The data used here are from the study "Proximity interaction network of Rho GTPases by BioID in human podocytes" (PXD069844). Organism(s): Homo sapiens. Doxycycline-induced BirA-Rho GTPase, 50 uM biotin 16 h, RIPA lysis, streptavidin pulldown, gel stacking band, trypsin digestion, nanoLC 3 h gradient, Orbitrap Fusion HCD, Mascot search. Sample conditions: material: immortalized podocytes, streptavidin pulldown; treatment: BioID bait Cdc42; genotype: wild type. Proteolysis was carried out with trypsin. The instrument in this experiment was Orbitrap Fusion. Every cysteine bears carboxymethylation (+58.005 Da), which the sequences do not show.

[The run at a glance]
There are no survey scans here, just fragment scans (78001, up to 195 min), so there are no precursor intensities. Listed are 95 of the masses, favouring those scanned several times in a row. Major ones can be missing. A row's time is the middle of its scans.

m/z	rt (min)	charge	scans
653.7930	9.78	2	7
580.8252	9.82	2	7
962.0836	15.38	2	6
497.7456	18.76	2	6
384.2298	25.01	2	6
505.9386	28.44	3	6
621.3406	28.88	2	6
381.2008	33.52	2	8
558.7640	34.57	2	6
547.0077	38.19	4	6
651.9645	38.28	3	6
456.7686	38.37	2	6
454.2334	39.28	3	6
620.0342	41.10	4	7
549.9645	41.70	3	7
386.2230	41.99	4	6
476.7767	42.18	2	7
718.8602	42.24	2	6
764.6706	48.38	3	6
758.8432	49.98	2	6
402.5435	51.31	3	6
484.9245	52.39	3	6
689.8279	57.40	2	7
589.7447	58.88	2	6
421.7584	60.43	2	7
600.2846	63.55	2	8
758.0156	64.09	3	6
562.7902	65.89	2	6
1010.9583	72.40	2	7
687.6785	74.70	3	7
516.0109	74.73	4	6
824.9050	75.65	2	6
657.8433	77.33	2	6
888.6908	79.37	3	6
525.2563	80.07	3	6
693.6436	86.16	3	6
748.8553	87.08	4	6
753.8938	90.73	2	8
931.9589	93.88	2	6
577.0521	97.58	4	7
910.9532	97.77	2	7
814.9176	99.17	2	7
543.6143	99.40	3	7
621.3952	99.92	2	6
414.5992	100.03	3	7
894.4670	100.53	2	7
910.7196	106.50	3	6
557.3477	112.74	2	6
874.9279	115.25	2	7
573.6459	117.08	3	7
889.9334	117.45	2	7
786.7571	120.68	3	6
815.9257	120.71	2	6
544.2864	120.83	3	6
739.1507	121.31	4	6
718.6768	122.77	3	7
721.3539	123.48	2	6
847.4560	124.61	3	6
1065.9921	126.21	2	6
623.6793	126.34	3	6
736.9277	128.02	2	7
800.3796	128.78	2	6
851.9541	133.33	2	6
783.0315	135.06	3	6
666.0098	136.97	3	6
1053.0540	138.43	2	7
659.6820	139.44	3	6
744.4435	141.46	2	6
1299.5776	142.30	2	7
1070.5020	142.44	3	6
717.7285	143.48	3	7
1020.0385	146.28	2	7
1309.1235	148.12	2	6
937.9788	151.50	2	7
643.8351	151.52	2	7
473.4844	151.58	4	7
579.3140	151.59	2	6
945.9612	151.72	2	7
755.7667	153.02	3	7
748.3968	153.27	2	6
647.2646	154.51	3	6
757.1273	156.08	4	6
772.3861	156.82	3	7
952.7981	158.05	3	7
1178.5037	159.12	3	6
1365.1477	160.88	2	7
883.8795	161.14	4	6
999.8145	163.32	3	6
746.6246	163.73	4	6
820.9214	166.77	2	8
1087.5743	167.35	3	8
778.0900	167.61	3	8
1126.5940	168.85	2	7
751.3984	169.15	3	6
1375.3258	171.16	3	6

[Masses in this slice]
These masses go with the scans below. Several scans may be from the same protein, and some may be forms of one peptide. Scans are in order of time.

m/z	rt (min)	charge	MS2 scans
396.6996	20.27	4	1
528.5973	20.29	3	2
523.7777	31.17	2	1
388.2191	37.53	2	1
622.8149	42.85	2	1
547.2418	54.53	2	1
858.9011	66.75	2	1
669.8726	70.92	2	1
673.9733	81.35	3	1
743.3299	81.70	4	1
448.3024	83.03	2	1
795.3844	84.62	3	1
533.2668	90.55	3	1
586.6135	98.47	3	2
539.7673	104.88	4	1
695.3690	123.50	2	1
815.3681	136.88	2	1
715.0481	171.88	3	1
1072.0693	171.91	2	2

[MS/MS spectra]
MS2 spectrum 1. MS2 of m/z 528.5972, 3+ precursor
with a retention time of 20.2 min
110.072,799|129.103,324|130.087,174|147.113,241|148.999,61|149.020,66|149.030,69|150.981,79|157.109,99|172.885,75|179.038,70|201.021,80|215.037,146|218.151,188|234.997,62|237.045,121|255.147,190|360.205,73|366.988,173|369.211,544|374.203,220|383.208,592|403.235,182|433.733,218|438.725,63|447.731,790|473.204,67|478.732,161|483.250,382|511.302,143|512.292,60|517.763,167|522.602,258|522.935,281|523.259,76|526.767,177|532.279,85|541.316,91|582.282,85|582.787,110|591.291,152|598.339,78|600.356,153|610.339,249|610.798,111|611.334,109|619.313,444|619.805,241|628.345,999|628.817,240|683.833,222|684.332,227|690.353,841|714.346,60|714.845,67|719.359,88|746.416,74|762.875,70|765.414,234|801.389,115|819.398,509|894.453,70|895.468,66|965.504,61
Plausible peptides:
  RPLSSSHEASEGQAK - 99%
Ion assignments:
y1	147.11
y2	218.15
y4	403.24
y5	532.28
y6	619.31
y7	690.35
y8	819.40
y9²⁺	478.73
y14²⁺	714.35
b5	541.32
b6	628.35
b7	765.41
b7²⁺	383.21
b8	894.45
b8²⁺	447.73
b9	965.50
b9²⁺	483.25
b10²⁺	526.77
b11²⁺	591.29
b12²⁺	619.81
b13²⁺	683.83
b14²⁺	719.36
y1-H2O	129.10
y1-NH3	130.09
y8-H2O	801.39
b6-H2O	610.34
b7-H2O²⁺	374.20
b8-H2O²⁺	438.73
b10-H2O²⁺	517.76
b11-H2O²⁺	582.28
b12-H2O²⁺	610.80
a6	600.36
precursor-H2O³⁺	522.60
precursor-NH3³⁺	522.94
immonium H	110.07
b11-H2O²⁺ isotope	582.79
b13²⁺ isotope	684.33
y14²⁺ isotope	714.85

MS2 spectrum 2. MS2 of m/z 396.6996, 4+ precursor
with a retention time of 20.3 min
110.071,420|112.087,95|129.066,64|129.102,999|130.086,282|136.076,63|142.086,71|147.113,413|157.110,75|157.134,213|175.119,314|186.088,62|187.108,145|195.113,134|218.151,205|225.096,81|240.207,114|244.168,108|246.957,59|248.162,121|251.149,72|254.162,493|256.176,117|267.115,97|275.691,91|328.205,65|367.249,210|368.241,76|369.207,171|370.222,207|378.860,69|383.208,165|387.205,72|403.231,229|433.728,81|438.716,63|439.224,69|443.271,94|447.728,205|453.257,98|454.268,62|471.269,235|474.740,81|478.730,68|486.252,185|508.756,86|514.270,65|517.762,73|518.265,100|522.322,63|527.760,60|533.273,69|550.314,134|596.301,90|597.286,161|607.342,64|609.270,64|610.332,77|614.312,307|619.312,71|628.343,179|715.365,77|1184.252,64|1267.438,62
The same neutral mass as scan 1, in a different charge state and at about the same time. Shared peaks include scan 1's b6, b7²⁺, b8²⁺, y1, y2, y4, y6 and y9²⁺.
Plausible peptides:
  RPLSSSHEASEGQAK - 99%
Ion assignments:
y1	147.11
y2	218.15
y4	403.23
y6	619.31
y9²⁺	478.73
y12²⁺	609.27
b2	254.16
b3	367.25
b6	628.34
b7²⁺	383.21
b8²⁺	447.73
y1-H2O	129.10
y1-NH3	130.09
y5-H2O	514.27
b3-H2O²⁺	175.12
b6-H2O	610.33
b8-H2O²⁺	438.72
b10-H2O²⁺	517.76
immonium H	110.07
immonium R-NH3	112.09

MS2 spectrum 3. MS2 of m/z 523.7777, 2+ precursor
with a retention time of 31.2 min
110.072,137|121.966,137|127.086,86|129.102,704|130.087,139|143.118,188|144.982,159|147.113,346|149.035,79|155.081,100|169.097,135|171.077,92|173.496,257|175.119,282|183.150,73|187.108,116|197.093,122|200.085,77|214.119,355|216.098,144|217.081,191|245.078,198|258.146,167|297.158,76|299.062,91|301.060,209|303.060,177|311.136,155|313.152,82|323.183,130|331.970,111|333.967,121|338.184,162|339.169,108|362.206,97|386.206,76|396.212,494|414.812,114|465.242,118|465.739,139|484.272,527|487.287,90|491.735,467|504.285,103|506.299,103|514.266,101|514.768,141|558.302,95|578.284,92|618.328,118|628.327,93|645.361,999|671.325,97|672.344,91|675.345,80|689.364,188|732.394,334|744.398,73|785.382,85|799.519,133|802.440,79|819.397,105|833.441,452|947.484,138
Plausible peptides:
  VNTSPSVNTK - 99%
Ion assignments:
y1	147.11
y3	362.21
y6	645.36
y6²⁺	323.18
y7	732.39
y8	833.44
y9	947.48
b2	214.12
y1-H2O	129.10
y1-NH3	130.09
y6-NH3	628.33
y9-H2O²⁺	465.24
y9-NH3²⁺	465.74
b2-NH3	197.09
b3-H2O	297.16
precursor-H2O²⁺	514.77

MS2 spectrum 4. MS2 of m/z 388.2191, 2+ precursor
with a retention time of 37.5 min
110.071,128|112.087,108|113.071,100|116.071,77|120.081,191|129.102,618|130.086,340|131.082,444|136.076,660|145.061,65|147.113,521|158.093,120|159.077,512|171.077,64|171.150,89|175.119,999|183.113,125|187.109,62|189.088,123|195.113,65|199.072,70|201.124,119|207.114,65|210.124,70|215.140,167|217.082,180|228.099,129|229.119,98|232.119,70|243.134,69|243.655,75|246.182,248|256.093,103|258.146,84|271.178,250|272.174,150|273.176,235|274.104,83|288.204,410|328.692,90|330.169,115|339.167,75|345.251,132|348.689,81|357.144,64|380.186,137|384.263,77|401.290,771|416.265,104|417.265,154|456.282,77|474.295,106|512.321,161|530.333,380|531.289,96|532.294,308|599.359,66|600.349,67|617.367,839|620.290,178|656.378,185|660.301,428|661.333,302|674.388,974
Plausible peptides:
  TGSEIIR - 99%
Ion assignments:
y1	175.12
y2	288.20
y3	401.29
y4	530.33
y5	617.37
y6	674.39
b2	159.08
y1-NH3	158.09
y2-NH3	271.18
y3-NH3	384.26
y4-H2O	512.32
y5-H2O	599.36
y6-H2O	656.38
y6-H2O²⁺	328.69
b3-H2O	228.10
b4-H2O	357.14
a2	131.08
int GS	145.06
int SE-CO	189.09
int SE-H2O	199.07
int EI-CO	215.14
int SE	217.08
int EI	243.13
int GSE-H2O	256.09
int GSE	274.10
int SEI	330.17
immonium R-NH3	112.09

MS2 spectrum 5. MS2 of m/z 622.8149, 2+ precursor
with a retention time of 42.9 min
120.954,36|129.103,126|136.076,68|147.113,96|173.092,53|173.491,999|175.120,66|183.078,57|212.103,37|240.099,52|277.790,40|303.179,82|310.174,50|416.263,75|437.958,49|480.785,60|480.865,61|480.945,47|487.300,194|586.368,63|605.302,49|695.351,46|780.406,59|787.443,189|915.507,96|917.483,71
Plausible peptides:
  EAEQSNVALQR - 99%
Ion assignments:
y1	175.12
y2	303.18
y3	416.26
y4	487.30
y5	586.37
y7	787.44
y8	915.51
b2-H2O	183.08
a2	173.09

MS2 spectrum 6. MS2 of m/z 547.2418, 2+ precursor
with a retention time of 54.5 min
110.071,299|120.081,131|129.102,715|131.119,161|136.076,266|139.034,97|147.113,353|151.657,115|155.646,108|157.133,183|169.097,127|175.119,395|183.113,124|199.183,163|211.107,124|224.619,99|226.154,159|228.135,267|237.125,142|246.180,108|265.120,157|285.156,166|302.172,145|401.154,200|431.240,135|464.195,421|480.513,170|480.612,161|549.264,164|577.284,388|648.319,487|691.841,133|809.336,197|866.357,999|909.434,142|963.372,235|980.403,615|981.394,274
Plausible peptides:
  INGCAIQCR - 99%
Ion assignments:
y1	175.12
y3	464.20
y4	577.28
y5	648.32
y6	809.34
y7	866.36
y8	980.40
b2	228.14
b3	285.16
y8-NH3	963.37
b2-NH3	211.11

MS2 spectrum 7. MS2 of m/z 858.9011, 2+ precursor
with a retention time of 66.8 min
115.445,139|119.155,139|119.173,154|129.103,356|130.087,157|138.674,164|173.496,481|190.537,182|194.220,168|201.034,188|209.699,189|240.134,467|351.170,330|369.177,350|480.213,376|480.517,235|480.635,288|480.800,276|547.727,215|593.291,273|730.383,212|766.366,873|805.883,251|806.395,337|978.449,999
Plausible peptides:
  [-17.0265]-QKEIQEPDPTYEEK - 90%
Ion assignments:
y6	766.37
y8	978.45
b2	240.13
b3	369.18
y1-H2O	129.10
y1-NH3	130.09
b3-H2O	351.17
b5-NH3	593.29

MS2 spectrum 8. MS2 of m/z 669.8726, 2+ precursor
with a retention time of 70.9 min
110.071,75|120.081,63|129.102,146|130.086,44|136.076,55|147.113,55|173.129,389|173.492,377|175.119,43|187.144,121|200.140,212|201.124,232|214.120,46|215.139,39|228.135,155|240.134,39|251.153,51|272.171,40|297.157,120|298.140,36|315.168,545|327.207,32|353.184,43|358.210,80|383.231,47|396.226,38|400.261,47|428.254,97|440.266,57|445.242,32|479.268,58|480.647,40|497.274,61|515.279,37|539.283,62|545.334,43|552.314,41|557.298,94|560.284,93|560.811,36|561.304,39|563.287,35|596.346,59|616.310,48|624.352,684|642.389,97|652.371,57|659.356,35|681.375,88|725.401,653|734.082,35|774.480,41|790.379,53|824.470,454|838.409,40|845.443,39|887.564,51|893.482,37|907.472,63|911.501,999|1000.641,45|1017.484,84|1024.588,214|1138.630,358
Plausible peptides:
  TVNLSVTPSPAPR - 99%
Ion assignments:
y1	175.12
y2	272.17
y4	440.27
y6	624.35
y7	725.40
y8	824.47
y9	911.50
y10	1024.59
y11	1138.63
b2	201.12
b3	315.17
b4	428.25
b5	515.28
y9-H2O	893.48
y11-H2O²⁺	560.81
y11-NH3²⁺	561.30
b3-H2O	297.16
b3-NH3	298.14
b5-H2O	497.27
b6-H2O	596.35
a2	173.13
a4	400.26
int NL-CO	200.14
int VN	214.12
int NL	228.14
int VNL	327.21
int PSPA	353.18

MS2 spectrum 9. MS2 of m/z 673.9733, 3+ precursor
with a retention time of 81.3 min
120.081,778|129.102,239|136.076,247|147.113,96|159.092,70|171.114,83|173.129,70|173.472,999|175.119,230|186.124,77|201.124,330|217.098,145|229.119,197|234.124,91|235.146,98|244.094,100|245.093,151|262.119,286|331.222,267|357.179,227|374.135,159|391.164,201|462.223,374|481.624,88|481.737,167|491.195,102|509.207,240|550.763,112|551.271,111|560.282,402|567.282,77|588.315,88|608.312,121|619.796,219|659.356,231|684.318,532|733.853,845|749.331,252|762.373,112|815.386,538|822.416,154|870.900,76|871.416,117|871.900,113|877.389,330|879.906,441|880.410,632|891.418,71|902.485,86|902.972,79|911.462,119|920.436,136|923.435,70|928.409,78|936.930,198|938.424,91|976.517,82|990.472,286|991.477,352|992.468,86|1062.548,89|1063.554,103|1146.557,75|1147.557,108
Plausible peptides:
  FNEYVEVTDAQDYDRR - 99%
Ion assignments:
y1	175.12
y2	331.22
y7	923.44
y7²⁺	462.22
y10²⁺	619.80
y11²⁺	684.32
y12²⁺	733.85
y13²⁺	815.39
y14²⁺	879.91
y15²⁺	936.93
b2	262.12
b3	391.16
y14-H2O²⁺	870.90
y15-NH3²⁺	928.41
b2-NH3	245.09
b3-NH3	374.14
a2	234.12
int VT-CO	173.13
int VT	201.12
int VE	229.12
int NE	244.09
immonium F	120.08
immonium Y	136.08
y14²⁺ isotope	880.41

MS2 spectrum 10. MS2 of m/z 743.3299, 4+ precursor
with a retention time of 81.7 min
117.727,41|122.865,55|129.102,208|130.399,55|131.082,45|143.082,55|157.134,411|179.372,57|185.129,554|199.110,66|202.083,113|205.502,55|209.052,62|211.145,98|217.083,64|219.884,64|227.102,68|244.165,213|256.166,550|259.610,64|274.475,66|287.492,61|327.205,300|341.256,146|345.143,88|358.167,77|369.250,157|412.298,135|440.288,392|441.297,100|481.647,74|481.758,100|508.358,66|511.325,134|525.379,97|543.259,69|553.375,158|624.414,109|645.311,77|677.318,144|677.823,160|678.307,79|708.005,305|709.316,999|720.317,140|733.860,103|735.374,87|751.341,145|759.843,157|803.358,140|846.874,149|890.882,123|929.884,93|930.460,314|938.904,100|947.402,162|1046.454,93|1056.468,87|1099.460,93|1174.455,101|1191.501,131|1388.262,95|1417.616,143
Plausible peptides: unknown

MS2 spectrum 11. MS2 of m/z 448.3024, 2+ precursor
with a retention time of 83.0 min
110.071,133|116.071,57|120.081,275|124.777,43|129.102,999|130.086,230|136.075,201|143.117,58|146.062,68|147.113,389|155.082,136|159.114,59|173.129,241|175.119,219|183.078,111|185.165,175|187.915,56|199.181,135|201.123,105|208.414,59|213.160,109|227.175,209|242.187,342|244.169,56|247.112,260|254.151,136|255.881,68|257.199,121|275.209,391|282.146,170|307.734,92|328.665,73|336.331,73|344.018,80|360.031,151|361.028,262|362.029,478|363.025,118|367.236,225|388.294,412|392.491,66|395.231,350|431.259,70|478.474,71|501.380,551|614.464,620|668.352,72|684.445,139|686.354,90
Plausible peptides:
  [-17.0265]-QIGLLLKK - 99%
Ion assignments:
y1	147.11
y2	275.21
y3	388.29
y4	501.38
y5	614.46
y5²⁺	307.73
b3	282.15
b4	395.23
y1-H2O	129.10
y1-NH3	130.09
y2-H2O	257.20
a3	254.15
a4	367.24

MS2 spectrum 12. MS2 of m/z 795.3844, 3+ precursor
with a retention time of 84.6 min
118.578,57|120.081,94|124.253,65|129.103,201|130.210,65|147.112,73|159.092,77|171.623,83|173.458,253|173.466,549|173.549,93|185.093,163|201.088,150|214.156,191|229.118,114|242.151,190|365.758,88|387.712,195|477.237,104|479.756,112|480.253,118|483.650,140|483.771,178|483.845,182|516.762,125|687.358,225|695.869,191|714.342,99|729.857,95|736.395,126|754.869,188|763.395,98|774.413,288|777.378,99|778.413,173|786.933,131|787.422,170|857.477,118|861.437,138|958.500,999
Plausible peptides:
  AEADKVYTFTDNAPSPSIGSASR - 90%
Ion assignments:
y5	477.24
y8	774.41
y8²⁺	387.71
y9	861.44
y10	958.50
y10²⁺	479.76
b2	201.09
b7	777.38
immonium F	120.08
y10²⁺ isotope	480.25

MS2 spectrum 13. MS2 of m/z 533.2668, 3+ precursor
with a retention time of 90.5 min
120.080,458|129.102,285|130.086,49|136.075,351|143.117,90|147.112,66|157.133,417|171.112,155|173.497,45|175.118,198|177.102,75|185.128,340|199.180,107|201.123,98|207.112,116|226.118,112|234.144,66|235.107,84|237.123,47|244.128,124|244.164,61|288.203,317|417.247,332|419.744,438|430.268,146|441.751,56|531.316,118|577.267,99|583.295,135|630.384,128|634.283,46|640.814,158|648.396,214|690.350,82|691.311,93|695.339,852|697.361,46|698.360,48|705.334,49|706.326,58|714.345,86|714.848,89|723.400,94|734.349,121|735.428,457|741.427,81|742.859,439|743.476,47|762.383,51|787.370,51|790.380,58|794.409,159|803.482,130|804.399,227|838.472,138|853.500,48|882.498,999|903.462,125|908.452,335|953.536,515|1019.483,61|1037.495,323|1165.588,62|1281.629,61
Plausible peptides:
  LGFDKENVYDELR - 99%
Ion assignments:
y1	175.12
y2	288.20
y3	417.25
y5	695.34
y6	794.41
y7	908.45
y8	1037.50
y9	1165.59
y9²⁺	583.30
y10²⁺	640.81
y11²⁺	714.35
y12²⁺	742.86
b2	171.11
b6	690.35
b7	804.40
b8	903.46
y8-H2O	1019.48
y11-H2O²⁺	705.33
y12-NH3²⁺	734.35
b7-NH3	787.37
a2	143.12
int DK	244.13
immonium F	120.08
immonium Y	136.08
y11²⁺ isotope	714.85
Probable co-eluting peptide: IAFSSTSLLK [z=2] - y1 147.11, b2 185.13, y6 648.40, y7 735.43, y8 882.50, y9 953.54

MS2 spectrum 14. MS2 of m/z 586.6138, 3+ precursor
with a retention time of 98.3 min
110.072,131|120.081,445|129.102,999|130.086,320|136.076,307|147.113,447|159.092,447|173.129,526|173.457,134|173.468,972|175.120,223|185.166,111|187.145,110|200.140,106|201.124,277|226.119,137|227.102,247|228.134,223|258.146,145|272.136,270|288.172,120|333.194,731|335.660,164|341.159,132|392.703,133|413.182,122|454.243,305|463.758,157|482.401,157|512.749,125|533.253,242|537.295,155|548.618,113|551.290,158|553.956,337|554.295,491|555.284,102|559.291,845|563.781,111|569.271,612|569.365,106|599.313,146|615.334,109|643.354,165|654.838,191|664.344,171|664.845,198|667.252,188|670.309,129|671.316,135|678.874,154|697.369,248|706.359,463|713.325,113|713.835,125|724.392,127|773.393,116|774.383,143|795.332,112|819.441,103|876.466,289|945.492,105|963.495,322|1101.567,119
Plausible peptides:
  RDS[+79.9663]LDKSGLFPEWK - 98%
Ion assignments:
y1	147.11
y2	333.19
y4	559.29
y5	706.36
y6	819.44
y7	876.47
y8	963.50
b2	272.14
b5	667.25
b6	795.33
b12²⁺	713.33
y1-H2O	129.10
y1-NH3	130.09
y8-H2O	945.49
y9-H2O²⁺	537.30
b3-H3PO4	341.16
b4-H3PO4	454.24
b5-H3PO4	569.27
b6-H3PO4	697.37
b7-H3PO4²⁺	392.70
b10-H3PO4	1101.57
b10-H3PO4²⁺	551.29
b12-H3PO4²⁺	664.34
precursor-H3PO4³⁺	553.96
int PE	227.10
int SGL	258.15
int PEW	413.18
immonium F	120.08
immonium W	159.09
precursor-H3PO4³⁺ isotope	554.30
b12-H3PO4²⁺ isotope	664.85

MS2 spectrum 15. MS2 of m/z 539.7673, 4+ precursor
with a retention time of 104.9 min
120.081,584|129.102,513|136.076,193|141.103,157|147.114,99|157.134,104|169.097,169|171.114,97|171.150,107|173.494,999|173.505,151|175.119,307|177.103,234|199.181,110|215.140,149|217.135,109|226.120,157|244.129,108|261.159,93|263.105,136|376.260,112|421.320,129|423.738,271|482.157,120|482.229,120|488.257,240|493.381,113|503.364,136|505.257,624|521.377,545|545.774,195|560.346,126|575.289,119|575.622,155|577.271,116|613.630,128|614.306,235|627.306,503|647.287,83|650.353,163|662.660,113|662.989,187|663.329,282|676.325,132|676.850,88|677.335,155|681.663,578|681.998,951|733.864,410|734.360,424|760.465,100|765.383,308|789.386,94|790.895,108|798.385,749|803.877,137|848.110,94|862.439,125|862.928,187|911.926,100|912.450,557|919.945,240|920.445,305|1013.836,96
Compared with scan 13, the neutral mass is about 558.26 Da heavier. Shared peaks include scan 13's b2 and y1. Shifted by that mass, divided by the ion's charge: that scan's y9²⁺ to 862.44 (y13²⁺ here), y10²⁺ to 919.95 (y14²⁺ here).
Plausible peptides:
  LGFDKENVYDELRQCIR - 99%
Ion assignments:
y1	175.12
y4	577.27
y6²⁺	423.74
y7²⁺	488.26
y8²⁺	545.77
y9²⁺	627.31
y10²⁺	676.85
y11²⁺	733.86
y12²⁺	798.39
y13²⁺	862.44
y13³⁺	575.29
y14²⁺	919.95
y14³⁺	613.63
y15³⁺	662.66
y16³⁺	681.66
b2	171.11
y12-H2O²⁺	789.39
b11-NH3²⁺	647.29
immonium F	120.08
immonium Y	136.08
y13³⁺ isotope	575.62
y15³⁺ isotope	662.99
y15³⁺ 2nd isotope	663.33
y16³⁺ isotope	682.00
y11²⁺ isotope	734.36
y14²⁺ isotope	920.45

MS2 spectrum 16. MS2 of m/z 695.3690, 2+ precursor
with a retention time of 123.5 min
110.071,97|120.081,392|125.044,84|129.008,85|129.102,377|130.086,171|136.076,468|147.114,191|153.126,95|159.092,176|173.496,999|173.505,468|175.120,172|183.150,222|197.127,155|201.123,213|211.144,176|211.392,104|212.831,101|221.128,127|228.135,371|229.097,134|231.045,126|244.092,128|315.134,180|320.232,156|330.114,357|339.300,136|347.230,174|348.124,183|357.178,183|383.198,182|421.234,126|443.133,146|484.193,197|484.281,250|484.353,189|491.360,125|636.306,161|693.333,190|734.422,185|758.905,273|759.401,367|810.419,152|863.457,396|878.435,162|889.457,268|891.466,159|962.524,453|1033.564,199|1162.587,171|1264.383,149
Plausible peptides:
  INEAVECLLSLK - 99%
Ion assignments:
y1	147.11
y3	347.23
y7	863.46
y8	962.52
y9	1033.56
b2	228.14
b3	357.18
y1-H2O	129.10
y1-NH3	130.09
int NEA	315.13

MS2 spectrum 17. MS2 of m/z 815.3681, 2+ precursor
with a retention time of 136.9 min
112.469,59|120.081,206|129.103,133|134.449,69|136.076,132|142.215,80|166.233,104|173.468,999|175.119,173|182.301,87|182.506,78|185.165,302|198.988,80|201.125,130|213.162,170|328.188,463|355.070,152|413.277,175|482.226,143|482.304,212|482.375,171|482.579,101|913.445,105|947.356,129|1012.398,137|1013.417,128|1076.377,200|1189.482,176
Plausible peptides:
  VLDILEDYCM[+15.9949]WR - 99%
Ion assignments:
y1	175.12
y6	947.36
y7	1076.38
y8	1189.48
b2	213.16
b3	328.19
a2	185.17
immonium Y	136.08

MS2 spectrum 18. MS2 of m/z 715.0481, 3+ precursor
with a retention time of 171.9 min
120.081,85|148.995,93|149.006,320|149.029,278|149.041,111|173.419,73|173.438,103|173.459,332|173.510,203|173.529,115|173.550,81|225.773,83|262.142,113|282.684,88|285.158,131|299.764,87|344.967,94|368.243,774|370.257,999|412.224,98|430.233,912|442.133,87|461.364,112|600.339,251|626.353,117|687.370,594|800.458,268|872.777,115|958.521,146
Plausible peptides:
  IGNILDLCTALSALSGIPADK - 90%
Ion assignments:
y2	262.14
y4	430.23
y6	600.34
y7	687.37
y8	800.46
y10	958.52
b3	285.16
b6	626.35
y4-H2O	412.22

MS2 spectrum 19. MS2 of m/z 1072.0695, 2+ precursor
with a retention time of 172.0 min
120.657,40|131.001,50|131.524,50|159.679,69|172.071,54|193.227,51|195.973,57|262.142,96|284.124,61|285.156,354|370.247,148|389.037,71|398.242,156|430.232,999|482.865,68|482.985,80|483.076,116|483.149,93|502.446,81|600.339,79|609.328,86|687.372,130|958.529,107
The same neutral mass as scan 18, in a different charge state and at about the same time. The peaks in common include that scan's b3, y2, y4, y6, y7 and y10.
Plausible peptides:
  IGNILDLCTALSALSGIPADK - 90%
Ion assignments:
y2	262.14
y4	430.23
y6	600.34
y7	687.37
y10	958.53
b3	285.16
b4	398.24
b6-NH3	609.33
a4	370.25
int GN	172.07
int PAD	284.12

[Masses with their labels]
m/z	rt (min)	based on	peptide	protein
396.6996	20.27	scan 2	RPLSSSHEASEGQAK	PHACTR4
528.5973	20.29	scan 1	RPLSSSHEASEGQAK	PHACTR4
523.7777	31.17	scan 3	VNTSPSVNTK	ZNF608
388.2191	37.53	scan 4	TGSEIIR	SYTL4
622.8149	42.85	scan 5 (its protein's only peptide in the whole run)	EAEQSNVALQR	TUFT1 (rests on one peptide)
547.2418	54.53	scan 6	INGCAIQCR	PC
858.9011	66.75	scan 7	[-17.0265]-QKEIQEPDPTYEEK	SMARCA5
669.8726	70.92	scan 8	TVNLSVTPSPAPR	PHACTR4
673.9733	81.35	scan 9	FNEYVEVTDAQDYDRR	PHACTR4
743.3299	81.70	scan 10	unlabelled	-
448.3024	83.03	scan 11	[-17.0265]-QIGLLLKK	PCDHA6
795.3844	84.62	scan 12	AEADKVYTFTDNAPSPSIGSASR	ZNF608
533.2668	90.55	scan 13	LGFDKENVYDELR	SMARCA5
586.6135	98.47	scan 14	RDS[+79.9663]LDKSGLFPEWK	SYTL4
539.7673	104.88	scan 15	LGFDKENVYDELRQCIR	SMARCA5
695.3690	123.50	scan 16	INEAVECLLSLK	EPRS1
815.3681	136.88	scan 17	VLDILEDYCM[+15.9949]WR	SMARCA5
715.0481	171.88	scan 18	IGNILDLCTALSALSGIPADK	USP15
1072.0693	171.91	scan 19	IGNILDLCTALSALSGIPADK	USP15

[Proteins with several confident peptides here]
- Scans 1, 2, 8 and 9: 3 peptides of Phosphatase and actin regulator 4 (PHACTR4, Q8IZ21). These scans cover residues 173-187, 220-232 and 644-659 of its 702 residues.
- Scans 3 and 12: 2 peptides of Zinc finger protein 608 (ZNF608, Q9ULD9). These scans cover residues 881-903 and 1399-1408 of its 1512 residues.
- Scans 4 and 14: 2 peptides of Synaptotagmin-like protein 4 (SYTL4, Q96C24). These scans cover residues 131-137 and 215-228 of its 671 residues.
- Scans 7, 13, 15 and 17: 4 peptides of SWI/SNF-related matrix-associated actin-dependent regulator of chromatin subfamily A member 5 (SMARCA5, O60264). These scans cover residues 70-83, 511-522 and 962-978 of its 1052 residues.